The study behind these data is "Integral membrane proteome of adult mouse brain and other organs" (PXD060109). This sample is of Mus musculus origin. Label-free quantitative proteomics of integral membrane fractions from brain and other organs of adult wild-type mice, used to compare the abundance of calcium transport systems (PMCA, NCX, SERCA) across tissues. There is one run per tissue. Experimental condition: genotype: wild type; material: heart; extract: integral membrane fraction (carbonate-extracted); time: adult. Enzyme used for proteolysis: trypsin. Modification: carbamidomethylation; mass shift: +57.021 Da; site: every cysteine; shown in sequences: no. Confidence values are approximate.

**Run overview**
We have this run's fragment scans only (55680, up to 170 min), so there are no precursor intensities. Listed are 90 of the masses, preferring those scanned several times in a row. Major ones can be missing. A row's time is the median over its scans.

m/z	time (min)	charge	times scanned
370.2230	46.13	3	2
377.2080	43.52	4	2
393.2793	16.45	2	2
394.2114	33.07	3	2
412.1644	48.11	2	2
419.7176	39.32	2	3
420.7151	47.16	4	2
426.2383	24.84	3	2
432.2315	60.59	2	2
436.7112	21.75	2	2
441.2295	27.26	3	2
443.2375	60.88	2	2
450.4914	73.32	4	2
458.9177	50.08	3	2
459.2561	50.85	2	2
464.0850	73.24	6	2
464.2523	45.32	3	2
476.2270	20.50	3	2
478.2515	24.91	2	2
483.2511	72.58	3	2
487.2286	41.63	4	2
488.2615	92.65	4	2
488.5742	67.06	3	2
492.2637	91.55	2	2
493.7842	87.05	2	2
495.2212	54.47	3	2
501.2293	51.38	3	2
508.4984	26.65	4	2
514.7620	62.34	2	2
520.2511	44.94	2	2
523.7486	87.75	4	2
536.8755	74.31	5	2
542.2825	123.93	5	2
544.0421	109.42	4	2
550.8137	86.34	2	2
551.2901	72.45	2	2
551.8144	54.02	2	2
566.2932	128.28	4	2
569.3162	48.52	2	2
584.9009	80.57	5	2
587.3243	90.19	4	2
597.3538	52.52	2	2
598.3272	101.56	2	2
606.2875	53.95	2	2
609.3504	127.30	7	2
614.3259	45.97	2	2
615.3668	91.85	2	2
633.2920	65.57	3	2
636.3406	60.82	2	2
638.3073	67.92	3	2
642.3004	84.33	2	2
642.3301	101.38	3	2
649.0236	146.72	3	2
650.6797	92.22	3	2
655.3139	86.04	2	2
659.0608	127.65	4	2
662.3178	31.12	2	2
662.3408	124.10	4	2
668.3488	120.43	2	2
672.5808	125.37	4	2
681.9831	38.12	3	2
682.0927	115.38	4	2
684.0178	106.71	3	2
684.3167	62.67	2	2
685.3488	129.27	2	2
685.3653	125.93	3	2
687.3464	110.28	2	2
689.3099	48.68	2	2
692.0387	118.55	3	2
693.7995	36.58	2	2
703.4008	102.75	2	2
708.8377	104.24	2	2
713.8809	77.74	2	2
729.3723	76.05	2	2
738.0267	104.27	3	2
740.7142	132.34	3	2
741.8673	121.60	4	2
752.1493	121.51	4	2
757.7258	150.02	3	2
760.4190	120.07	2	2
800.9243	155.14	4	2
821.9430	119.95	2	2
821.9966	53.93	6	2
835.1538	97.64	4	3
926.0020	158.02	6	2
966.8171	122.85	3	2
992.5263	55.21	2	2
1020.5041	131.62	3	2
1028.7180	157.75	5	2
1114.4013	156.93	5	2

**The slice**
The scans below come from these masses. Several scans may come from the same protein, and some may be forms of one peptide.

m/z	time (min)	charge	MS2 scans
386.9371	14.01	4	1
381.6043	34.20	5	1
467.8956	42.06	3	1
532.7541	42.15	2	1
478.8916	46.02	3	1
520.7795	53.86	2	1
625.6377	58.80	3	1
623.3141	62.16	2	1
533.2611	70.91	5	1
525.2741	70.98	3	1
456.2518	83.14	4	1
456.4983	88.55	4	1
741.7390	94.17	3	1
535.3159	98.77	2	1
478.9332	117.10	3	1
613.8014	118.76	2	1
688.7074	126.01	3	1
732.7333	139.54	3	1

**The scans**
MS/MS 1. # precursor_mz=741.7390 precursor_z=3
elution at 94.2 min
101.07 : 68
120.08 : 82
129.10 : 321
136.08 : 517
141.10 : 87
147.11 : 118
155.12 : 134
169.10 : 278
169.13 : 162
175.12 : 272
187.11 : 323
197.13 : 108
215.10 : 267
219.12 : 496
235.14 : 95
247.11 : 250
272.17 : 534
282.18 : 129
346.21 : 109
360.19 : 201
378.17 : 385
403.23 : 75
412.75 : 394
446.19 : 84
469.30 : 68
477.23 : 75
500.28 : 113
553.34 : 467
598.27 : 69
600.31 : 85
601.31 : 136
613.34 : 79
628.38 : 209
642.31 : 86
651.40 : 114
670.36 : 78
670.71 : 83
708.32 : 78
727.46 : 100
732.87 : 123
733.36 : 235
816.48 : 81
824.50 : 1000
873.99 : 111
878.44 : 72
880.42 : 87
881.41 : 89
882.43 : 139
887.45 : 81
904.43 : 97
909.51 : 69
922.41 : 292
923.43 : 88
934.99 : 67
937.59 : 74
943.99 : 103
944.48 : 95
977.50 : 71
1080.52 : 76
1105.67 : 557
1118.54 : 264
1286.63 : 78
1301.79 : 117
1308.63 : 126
What each peak is:
y1 175.12
y2 272.17
y4 500.28
y5 628.38
y7 824.50
y7²⁺ 412.75
y8 937.59
y8²⁺ 469.30
y10 1105.67
y10²⁺ 553.34
y12 1301.79
y12²⁺ 651.40
y15²⁺ 816.48
y16²⁺ 873.99
b2 215.10
b3 378.17
b4 477.23
b8 922.41
b10 1118.54
b12 1286.63
a2 187.11
internal PA-CO 141.10
internal PA 169.10
internal PV-CO 169.13
internal PV 197.13
internal PAL 282.18
internal DSKD 446.19
imm Y 136.08
Putative peptide: DVYVDSKDPVPALPVKVEPR (very high, 99%)
Source protein: NADH dehydrogenase [ubiquinone] 1 alpha subcomplex assembly factor 4 (Ndufaf4, Q9D1H6)

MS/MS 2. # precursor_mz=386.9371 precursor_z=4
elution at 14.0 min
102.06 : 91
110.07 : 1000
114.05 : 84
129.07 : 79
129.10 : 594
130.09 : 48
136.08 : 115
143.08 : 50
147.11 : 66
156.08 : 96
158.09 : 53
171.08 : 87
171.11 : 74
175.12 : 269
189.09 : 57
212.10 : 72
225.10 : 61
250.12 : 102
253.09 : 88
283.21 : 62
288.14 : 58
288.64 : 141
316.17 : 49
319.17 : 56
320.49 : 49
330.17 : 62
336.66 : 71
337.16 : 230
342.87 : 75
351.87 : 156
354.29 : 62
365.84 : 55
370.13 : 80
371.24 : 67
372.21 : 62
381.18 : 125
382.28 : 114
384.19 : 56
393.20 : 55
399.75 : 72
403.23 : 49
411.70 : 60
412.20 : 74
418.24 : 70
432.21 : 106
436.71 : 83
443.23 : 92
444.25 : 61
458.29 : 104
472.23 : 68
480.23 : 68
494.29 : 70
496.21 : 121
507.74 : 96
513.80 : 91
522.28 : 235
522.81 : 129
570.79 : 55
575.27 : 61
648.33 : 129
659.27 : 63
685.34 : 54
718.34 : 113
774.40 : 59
What each peak is: no assignments
Putative peptide: no confident match

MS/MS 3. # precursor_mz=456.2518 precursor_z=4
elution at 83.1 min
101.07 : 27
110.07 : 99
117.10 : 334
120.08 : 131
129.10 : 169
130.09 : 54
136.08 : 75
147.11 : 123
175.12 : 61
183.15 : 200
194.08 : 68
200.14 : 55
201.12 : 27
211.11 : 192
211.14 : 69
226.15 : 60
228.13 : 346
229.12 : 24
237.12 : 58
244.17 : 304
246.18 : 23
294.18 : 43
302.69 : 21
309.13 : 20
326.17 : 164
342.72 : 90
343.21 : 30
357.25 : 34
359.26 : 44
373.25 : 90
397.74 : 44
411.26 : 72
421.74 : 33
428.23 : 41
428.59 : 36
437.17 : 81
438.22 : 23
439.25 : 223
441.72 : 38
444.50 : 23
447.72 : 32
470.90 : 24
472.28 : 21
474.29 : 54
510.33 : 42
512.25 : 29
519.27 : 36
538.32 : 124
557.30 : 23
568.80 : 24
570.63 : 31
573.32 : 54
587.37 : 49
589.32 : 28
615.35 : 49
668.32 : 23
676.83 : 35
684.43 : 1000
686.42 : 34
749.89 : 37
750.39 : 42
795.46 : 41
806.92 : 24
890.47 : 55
What each peak is:
y1 147.11
y2 244.17
y3 357.25
y4 472.28
y5 573.32
y6 686.42
y13²⁺ 749.89
b2 211.14
b10²⁺ 568.80
y1-H2O 129.10
y1-NH3 130.09
y2-H2O 226.15
a2 183.15
internal GNH 309.13
internal DIP 326.17
imm H 110.07
imm F 120.08
y13²⁺ isotope 750.39
Putative peptide: LPIGNHFDKNITDIPK (very high, 99%)
Source protein: NADH dehydrogenase [ubiquinone] 1 alpha subcomplex assembly factor 4 (Ndufaf4, Q9D1H6)

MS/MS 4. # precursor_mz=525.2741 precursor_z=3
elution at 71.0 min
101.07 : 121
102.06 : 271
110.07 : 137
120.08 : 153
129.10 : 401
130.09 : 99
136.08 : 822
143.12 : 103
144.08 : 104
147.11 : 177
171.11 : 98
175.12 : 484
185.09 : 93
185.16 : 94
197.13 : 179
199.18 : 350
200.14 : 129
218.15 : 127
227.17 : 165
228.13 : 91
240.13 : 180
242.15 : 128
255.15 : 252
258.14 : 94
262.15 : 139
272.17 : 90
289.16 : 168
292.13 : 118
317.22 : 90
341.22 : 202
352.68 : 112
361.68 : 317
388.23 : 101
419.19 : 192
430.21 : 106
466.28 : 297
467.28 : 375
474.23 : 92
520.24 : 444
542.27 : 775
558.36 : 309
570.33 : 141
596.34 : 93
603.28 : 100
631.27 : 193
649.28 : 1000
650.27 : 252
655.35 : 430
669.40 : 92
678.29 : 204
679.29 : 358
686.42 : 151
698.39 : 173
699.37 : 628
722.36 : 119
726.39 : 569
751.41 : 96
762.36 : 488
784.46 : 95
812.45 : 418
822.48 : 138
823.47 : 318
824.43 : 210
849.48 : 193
What each peak is: no assignments
Putative peptide: no confident match

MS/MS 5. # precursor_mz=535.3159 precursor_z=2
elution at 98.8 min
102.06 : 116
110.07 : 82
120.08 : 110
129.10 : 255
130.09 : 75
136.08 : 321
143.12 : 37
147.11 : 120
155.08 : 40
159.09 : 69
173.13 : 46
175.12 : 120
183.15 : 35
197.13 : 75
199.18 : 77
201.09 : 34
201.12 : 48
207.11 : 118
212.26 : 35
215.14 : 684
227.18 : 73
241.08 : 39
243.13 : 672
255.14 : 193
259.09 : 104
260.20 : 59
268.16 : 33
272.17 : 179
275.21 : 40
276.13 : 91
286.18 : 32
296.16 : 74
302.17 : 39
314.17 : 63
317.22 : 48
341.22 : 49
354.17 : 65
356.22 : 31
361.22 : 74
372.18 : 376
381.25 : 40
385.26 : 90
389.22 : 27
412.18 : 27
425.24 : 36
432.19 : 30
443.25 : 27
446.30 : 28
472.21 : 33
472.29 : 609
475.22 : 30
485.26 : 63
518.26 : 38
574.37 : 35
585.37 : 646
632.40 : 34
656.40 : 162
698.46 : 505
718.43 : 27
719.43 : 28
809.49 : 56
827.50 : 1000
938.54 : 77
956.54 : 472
What each peak is:
y1 175.12
y2 272.17
y3 385.26
y4 472.29
y5 585.37
y6 698.46
y7 827.50
y8 956.54
b2 243.13
b3 372.18
b4 485.26
y2-NH3 255.14
y6-NH3²⁺ 341.22
y7-H2O 809.49
y8-H2O 938.54
b3-H2O 354.17
a2 215.14
internal LS-CO 173.13
internal LL-CO 199.18
internal LS 201.12
internal LL 227.18
internal EE-H2O 241.08
internal EE 259.09
internal ELL 356.22
internal ELLS 443.25
imm E 102.06
Putative peptide: IEELLSLPR (very high, 99%)
Source protein: Complex I assembly factor TIMMDC1, mitochondrial (Timmdc1, Q8BUY5)

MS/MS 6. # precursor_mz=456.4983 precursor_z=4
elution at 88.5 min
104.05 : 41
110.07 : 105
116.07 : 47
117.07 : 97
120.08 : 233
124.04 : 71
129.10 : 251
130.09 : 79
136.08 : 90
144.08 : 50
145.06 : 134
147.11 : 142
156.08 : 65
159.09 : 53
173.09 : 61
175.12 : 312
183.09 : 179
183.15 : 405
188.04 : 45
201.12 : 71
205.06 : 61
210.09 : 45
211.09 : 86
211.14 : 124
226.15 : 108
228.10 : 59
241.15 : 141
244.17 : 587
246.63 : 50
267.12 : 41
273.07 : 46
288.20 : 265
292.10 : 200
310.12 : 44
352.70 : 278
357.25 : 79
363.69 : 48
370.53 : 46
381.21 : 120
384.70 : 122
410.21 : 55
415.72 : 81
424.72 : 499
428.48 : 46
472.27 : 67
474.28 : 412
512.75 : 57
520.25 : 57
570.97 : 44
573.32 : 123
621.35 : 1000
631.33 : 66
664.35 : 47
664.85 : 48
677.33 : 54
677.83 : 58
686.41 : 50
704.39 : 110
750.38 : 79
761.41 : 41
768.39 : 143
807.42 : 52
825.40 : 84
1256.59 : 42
Against scan 3, this peptide measures about 0.99 Da heavier. The peaks in common include scan 3's b2, y1, y2, y3, y4, y5 and y6. Shifted by that mass, divided by the ion's charge: that scan's y13²⁺ to 750.38.
What each peak is:
y1 147.11
y2 244.17
y3 357.25
y4 472.27
y5 573.32
y6 686.41
y11²⁺ 664.35
y13²⁺ 750.38
b2 211.14
y1-H2O 129.10
y1-NH3 130.09
y2-H2O 226.15
a2 183.15
internal PIGN[Deamidated]H 520.25
imm H 110.07
imm F 120.08
y11²⁺ isotope 664.85
Putative peptide: LPIGN[Deamidated]HFDKNITDIPK (low, 55%); or LPIGNHFDKN[Deamidated]ITDIPK (low, 40%)
The peaks do not settle the modification site.
Source protein: NADH dehydrogenase [ubiquinone] 1 alpha subcomplex assembly factor 4 (Ndufaf4, Q9D1H6)

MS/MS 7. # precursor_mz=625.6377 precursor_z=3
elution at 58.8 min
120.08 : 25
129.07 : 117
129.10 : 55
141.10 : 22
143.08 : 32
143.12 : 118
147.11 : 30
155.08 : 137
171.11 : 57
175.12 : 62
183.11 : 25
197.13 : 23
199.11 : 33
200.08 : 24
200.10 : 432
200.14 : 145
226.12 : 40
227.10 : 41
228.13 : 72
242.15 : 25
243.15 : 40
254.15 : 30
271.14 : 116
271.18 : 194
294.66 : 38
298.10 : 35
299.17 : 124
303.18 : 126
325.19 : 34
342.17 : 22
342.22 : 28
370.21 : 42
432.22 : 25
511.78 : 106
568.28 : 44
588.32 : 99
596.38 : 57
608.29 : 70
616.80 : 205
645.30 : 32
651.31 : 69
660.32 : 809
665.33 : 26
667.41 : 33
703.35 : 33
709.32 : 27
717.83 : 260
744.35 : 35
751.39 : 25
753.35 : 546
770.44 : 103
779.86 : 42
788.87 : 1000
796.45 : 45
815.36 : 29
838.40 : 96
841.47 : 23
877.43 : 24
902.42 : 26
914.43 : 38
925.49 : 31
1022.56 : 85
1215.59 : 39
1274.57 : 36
What each peak is:
y1 175.12
y2 303.18
y3 432.22
y4 588.32
y4²⁺ 294.66
y5 703.35
y9²⁺ 568.28
y10²⁺ 616.80
y11²⁺ 660.32
y12²⁺ 717.83
y13²⁺ 753.35
y14²⁺ 788.87
y15²⁺ 838.40
b2 129.07
b3 200.10
b4 299.17
b5 370.21
y6-NH3 815.36
y7-NH3 914.43
y10-NH3²⁺ 608.29
y11-H2O²⁺ 651.31
y12-NH3²⁺ 709.32
y13-H2O²⁺ 744.35
y14-H2O²⁺ 779.86
a4 271.18
a5 342.22
internal AA 143.08
internal AV-CO 143.12
internal PG 155.08
internal AV 171.11
internal GAV 228.13
internal AVA 242.15
imm F 120.08
Putative peptide: AGAVAADSPGFVEDREQR (very high, 99%)
Source protein: Complex I assembly factor TIMMDC1, mitochondrial (Timmdc1, Q8BUY5)

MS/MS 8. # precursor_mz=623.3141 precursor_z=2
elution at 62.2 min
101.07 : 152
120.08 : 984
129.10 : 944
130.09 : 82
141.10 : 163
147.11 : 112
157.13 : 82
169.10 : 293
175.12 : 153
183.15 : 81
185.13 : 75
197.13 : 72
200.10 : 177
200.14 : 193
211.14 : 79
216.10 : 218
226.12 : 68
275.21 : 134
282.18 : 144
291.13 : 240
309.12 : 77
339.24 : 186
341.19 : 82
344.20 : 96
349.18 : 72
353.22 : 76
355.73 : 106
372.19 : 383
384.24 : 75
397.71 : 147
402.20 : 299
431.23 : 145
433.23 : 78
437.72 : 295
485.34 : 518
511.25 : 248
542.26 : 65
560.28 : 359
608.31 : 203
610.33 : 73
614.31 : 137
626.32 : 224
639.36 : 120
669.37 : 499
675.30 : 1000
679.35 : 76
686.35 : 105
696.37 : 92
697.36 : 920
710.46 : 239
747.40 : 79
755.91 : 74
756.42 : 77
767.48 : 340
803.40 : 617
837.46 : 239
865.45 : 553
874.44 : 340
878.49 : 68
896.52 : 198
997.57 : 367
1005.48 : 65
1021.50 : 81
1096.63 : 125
What each peak is:
y1 175.12
y3 431.23
y4 560.28
y5 675.30
y6 803.40
y6²⁺ 402.20
y7 874.44
y7²⁺ 437.72
y8 1021.50
y8²⁺ 511.25
b3 372.19
b6 686.35
y4-H2O 542.26
a2 197.13
a3 344.20
prec-H2O²⁺ 614.31
imm Q 101.07
imm F 120.08
Putative peptide: [Gln->pyro-Glu]-QLFAKDEQQR (very high, 99%)
Source protein: Complex I assembly factor TIMMDC1, mitochondrial (Timmdc1, Q8BUY5)
Probable co-eluting peptide: SPRPTSAPAIAQSQVTEGPGAPIKK (4+), giving y1 147.11, y2 275.21, b3 341.19, y4 485.34, b6 626.32, b7 697.36, y7 710.46, y8 767.48, b9 865.45, y9 896.52, y10 997.57, y11 1096.63

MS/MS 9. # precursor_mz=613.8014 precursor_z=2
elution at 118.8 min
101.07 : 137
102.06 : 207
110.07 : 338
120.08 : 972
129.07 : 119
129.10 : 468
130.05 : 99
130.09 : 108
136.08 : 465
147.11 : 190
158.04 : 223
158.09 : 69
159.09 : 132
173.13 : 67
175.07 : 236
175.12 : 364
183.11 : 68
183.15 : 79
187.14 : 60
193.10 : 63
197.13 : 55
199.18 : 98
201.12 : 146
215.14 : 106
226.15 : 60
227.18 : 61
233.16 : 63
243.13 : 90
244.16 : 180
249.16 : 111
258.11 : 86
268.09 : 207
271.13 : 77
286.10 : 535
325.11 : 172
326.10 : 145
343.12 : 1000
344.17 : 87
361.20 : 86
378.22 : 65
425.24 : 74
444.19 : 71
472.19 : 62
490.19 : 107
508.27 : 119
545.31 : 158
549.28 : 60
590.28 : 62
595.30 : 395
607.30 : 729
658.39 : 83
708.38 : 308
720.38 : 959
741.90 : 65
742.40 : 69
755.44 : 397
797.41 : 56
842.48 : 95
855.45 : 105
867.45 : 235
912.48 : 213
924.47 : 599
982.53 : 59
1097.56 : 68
What each peak is: no assignments
Putative peptide: no reliable match

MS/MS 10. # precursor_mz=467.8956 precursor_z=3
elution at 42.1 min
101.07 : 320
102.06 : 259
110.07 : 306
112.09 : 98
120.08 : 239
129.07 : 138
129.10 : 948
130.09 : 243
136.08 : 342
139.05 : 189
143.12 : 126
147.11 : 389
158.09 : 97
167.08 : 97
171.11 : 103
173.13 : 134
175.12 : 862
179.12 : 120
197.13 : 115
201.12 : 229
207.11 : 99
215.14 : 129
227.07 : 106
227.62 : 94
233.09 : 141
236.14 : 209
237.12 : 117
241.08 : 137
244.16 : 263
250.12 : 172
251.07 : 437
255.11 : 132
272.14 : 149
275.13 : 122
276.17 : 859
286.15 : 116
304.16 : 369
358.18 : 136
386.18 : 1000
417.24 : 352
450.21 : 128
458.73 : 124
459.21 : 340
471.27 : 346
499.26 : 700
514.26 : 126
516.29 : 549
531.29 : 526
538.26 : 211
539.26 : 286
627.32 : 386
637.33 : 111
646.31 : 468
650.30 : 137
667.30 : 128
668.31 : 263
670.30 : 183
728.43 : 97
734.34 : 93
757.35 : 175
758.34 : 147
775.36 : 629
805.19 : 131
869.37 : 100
What each peak is:
y1 175.12
y2 304.16
y3 417.24
y4 531.29
y5 646.31
y6 775.36
b2 272.14
b3 386.18
b4 499.26
b5 627.32
y1-NH3 158.09
y2-H2O 286.15
y4-NH3 514.26
y6-H2O 757.35
y6-NH3 758.34
b2-NH3 255.11
a3 358.18
a4 471.27
imm Q 101.07
imm E 102.06
imm R-NH3 112.09
Putative peptide: DRNLQEDNLER (very high, 99%)
Source protein: Transmembrane emp24 domain-containing protein 1 (Tmed1, Q3V009)

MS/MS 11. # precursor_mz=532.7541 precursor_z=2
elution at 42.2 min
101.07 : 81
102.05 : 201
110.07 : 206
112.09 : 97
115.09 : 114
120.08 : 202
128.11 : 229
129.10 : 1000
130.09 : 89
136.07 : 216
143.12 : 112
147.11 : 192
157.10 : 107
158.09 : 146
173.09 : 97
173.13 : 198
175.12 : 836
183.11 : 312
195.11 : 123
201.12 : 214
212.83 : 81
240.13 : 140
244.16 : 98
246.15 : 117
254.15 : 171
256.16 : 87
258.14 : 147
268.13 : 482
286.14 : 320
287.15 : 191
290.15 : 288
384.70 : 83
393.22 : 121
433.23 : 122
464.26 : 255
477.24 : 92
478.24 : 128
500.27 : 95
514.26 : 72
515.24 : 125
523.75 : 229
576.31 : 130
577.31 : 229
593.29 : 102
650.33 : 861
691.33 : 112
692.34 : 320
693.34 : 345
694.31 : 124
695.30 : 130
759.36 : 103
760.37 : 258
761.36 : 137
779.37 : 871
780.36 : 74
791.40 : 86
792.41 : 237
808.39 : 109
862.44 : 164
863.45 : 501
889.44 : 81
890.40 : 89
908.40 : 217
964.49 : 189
What each peak is:
y1 175.12
y2 246.15
y3 393.22
y4 464.26
y5 593.29
y6 650.33
y7 779.37
y8 908.40
b1 157.10
b2 286.14
b8 890.40
y1-NH3 158.09
y7-H2O 761.36
b2-H2O 268.13
a1 129.10
a2 258.14
prec-H2O²⁺ 523.75
imm E 102.05
imm R-NH3 112.09
imm F 120.08
Putative peptide: [Formyl]-KEEGEAFAR (moderate, 80%); or K[Formyl]EEGEAFAR (very low, 10%)
The peaks do not settle the modification site.
Source protein: Ras-related protein Rab-2A (Rab2a, P53994)

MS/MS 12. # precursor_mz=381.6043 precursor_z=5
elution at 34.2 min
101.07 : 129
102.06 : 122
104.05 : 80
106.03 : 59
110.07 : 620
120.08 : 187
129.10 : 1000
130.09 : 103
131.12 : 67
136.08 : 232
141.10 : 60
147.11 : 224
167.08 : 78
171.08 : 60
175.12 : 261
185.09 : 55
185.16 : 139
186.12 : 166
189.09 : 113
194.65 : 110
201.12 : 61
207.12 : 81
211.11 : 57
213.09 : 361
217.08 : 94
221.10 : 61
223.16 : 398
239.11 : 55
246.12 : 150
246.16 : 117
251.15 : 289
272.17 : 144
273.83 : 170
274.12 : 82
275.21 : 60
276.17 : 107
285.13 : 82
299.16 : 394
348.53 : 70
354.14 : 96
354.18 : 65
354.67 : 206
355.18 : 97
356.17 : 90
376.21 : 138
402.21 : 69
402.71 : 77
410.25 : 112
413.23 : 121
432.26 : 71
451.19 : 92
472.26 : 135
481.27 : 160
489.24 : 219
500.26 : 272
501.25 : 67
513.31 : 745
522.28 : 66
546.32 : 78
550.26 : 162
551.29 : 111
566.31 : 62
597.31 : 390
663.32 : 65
What each peak is: no assignments
Putative peptide: not identified

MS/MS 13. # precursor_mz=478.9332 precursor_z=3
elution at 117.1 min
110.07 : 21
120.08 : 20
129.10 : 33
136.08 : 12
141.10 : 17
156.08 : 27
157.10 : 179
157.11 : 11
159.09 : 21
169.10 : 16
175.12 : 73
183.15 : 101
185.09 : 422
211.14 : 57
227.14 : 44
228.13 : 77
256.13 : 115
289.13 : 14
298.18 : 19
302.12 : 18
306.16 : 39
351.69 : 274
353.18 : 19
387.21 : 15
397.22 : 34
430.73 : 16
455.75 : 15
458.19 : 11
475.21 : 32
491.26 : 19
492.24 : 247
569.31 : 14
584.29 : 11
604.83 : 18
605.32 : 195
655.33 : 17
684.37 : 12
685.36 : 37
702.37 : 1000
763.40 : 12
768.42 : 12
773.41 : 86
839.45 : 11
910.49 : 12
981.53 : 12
What each peak is: no assignments
Putative peptide: no confident match

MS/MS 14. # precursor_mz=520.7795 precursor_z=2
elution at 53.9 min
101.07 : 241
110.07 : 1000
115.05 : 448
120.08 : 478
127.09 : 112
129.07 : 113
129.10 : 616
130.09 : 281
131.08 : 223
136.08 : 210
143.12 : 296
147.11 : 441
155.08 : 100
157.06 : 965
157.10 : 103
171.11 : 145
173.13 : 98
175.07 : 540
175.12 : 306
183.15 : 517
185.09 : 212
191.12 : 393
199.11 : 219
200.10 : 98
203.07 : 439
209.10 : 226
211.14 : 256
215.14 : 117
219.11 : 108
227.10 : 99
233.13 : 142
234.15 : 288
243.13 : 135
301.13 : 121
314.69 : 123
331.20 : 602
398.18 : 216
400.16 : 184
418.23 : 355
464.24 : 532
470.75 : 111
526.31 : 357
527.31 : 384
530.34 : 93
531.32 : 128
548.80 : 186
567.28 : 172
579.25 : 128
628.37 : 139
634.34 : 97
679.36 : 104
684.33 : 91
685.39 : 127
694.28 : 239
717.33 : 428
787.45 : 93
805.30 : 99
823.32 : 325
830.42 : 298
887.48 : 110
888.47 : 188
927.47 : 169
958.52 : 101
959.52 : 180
What each peak is:
y1 147.11
y6 717.33
y7 830.42
y8 927.47
y8²⁺ 464.24
b2 211.14
y1-H2O 129.10
y1-NH3 130.09
a2 183.15
internal HFD 400.16
imm H 110.07
imm F 120.08
Putative peptide: LPIGNHFDK (very high, 99%)
Source protein: NADH dehydrogenase [ubiquinone] 1 alpha subcomplex assembly factor 4 (Ndufaf4, Q9D1H6)

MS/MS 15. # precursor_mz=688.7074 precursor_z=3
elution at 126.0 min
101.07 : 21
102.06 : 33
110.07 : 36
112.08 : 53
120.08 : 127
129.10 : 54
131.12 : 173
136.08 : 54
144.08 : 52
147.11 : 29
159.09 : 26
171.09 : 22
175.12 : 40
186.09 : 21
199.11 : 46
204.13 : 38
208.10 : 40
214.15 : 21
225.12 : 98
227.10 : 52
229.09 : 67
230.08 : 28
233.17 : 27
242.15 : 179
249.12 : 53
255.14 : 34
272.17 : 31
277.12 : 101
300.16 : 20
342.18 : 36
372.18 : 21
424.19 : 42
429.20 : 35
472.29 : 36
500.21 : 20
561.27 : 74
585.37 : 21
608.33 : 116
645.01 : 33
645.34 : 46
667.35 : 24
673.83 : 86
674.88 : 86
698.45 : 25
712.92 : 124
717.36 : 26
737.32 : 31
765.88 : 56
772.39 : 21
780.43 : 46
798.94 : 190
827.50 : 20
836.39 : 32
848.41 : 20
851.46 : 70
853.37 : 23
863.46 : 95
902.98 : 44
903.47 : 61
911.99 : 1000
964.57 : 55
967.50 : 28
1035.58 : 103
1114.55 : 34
Relative to scan 5, this peptide measures about 994.48 Da heavier. Shared peaks include that scan's y1, y2, y4, y5, y6 and y7.
What each peak is:
y1 175.12
y2 272.17
y4 472.29
y5 585.37
y6 698.45
y7 827.50
y12²⁺ 712.92
y14²⁺ 798.94
y15²⁺ 863.46
y16²⁺ 911.99
y16³⁺ 608.33
b2 242.15
y2-NH3 255.14
y16-H2O²⁺ 902.98
y16-NH3²⁺ 903.47
y17-NH3²⁺ 967.50
b2-NH3 225.12
a2 214.15
internal PE-CO 199.11
internal PE 227.10
internal IEE 372.18
imm Q 101.07
imm E 102.06
Putative peptide: IQPEGDAQRIEELLSLPR (very high, 99%)
Source protein: Complex I assembly factor TIMMDC1, mitochondrial (Timmdc1, Q8BUY5)

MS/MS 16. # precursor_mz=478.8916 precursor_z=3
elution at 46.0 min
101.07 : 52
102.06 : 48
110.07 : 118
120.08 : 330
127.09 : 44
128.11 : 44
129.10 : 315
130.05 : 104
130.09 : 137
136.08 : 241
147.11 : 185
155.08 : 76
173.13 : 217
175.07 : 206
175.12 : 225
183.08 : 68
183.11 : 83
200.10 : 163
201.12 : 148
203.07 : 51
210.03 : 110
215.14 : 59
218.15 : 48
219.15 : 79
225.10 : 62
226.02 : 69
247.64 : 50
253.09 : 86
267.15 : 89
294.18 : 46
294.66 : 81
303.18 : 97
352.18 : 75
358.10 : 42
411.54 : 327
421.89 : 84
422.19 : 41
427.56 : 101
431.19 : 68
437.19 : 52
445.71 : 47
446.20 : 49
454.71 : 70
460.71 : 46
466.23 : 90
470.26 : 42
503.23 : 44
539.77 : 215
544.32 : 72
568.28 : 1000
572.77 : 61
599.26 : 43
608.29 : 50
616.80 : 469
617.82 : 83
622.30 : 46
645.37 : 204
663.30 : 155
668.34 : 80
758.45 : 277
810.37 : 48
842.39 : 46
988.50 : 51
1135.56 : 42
Compared with scan 7, this peptide measures about 440.24 Da lighter. Recurring here: that scan's y1, y2, y4²⁺, y9²⁺ and y10²⁺.
What each peak is:
y1 175.12
y2 303.18
y4²⁺ 294.66
y5²⁺ 352.18
y7²⁺ 466.23
y8²⁺ 539.77
y9 1135.56
y9²⁺ 568.28
y10²⁺ 616.80
y10³⁺ 411.54
b2 203.07
y10-NH3²⁺ 608.29
a2 175.07
imm Q 101.07
imm E 102.06
imm F 120.08
Putative peptide: DSPGFVEDREQR (very high, 99%)
Source protein: Complex I assembly factor TIMMDC1, mitochondrial (Timmdc1, Q8BUY5)

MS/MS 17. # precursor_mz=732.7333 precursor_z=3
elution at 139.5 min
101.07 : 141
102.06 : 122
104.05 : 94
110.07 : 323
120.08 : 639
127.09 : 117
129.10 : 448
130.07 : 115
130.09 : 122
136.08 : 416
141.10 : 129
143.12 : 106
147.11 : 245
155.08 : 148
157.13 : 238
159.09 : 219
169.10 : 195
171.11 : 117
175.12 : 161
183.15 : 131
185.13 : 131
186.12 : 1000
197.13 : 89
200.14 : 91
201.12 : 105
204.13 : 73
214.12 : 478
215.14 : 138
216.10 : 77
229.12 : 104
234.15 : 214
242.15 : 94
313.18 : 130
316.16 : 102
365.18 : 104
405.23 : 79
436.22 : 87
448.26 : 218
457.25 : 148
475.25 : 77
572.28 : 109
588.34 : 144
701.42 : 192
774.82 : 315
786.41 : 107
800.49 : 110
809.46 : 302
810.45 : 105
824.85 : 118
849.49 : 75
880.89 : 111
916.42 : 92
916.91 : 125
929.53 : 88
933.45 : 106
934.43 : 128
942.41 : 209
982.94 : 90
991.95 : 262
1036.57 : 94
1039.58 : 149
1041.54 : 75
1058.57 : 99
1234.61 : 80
What each peak is:
y1 147.11
y7 809.46
y7²⁺ 405.23
y10 1036.57
b3 242.15
b6 457.25
y1-H2O 129.10
y1-NH3 130.09
y2-H2O 200.14
y2-NH3 201.12
internal SAG 216.10
imm F 120.08
imm Y 136.08
imm W 159.09
Putative peptide: AAVSAGIIGWAYGGIPAFIYAK (low, 60%)
Source protein: Complex I assembly factor TIMMDC1, mitochondrial (Timmdc1, Q8BUY5), if the peptide is right

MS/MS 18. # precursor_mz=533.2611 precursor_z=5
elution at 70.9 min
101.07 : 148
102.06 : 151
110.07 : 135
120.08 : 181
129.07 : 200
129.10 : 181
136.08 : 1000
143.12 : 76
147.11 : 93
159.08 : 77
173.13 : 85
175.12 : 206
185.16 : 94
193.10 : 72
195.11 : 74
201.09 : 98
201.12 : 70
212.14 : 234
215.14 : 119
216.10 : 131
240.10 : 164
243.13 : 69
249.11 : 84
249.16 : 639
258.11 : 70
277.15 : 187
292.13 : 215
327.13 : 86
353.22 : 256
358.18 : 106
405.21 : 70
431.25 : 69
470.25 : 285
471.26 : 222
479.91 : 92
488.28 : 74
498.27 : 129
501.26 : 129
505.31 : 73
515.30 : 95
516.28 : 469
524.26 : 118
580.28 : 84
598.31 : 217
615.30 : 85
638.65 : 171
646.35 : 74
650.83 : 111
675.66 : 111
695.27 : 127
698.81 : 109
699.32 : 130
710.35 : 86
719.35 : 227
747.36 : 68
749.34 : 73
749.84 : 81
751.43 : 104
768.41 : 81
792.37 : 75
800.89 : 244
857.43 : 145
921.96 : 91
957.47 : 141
What each peak is:
y1 175.12
y4 470.25
y5 598.31
y7 768.41
y11²⁺ 650.83
y12²⁺ 719.35
y12³⁺ 479.91
y13²⁺ 800.89
y14²⁺ 857.43
y15²⁺ 921.96
y16²⁺ 957.47
y16³⁺ 638.65
y18³⁺ 710.35
b2 277.15
b6 749.34
y13-NH3²⁺ 792.37
a2 249.16
internal SA 159.08
internal AE 201.09
internal IE-CO 215.14
internal QS 216.10
internal EQ-H2O 240.10
internal IE 243.13
internal EQ 258.11
imm Q 101.07
imm E 102.06
imm H 110.07
imm F 120.08
imm Y 136.08
Putative peptide: YIEQSQAEIYHNRFDAVQSAHR (very high, 99%)
Source protein: Complex I assembly factor TIMMDC1, mitochondrial (Timmdc1, Q8BUY5)

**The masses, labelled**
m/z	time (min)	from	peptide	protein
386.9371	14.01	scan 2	unlabelled	-
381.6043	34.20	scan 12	unlabelled	-
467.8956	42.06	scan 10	DRNLQEDNLER	Tmed1
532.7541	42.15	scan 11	[Formyl]-KEEGEAFAR (site uncertain)	Rab2a
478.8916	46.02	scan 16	DSPGFVEDREQR	Timmdc1
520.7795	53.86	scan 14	LPIGNHFDK	Ndufaf4
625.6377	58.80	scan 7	AGAVAADSPGFVEDREQR	Timmdc1
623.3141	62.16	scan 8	[Gln->pyro-Glu]-QLFAKDEQQR	Timmdc1
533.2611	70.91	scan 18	YIEQSQAEIYHNRFDAVQSAHR	Timmdc1
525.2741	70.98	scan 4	unlabelled	-
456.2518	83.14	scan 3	LPIGNHFDKNITDIPK	Ndufaf4
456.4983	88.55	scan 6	LPIGN[Deamidated]HFDKNITDIPK (site uncertain)	Ndufaf4
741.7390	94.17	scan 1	DVYVDSKDPVPALPVKVEPR	Ndufaf4
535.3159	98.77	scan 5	IEELLSLPR	Timmdc1
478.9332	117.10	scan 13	unlabelled	-
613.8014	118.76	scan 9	unlabelled	-
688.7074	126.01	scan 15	IQPEGDAQRIEELLSLPR	Timmdc1
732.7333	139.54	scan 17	AAVSAGIIGWAYGGIPAFIYAK (uncertain)	Timmdc1, if the peptide is right

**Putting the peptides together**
- Scans 1, 3, 6 and 14: 3 peptides of NADH dehydrogenase [ubiquinone] 1 alpha subcomplex assembly factor 4 (Ndufaf4, Q9D1H6). These scans cover residues 67-86 and 94-109 of its 173 residues.
- Scans 5, 7, 8, 15, 16 and 18: 6 peptides of Complex I assembly factor TIMMDC1, mitochondrial (Timmdc1, Q8BUY5). These scans cover residues 25-42, 60-69, 104-125 and 257-274 of its 285 residues. Scan 17 may belong here too.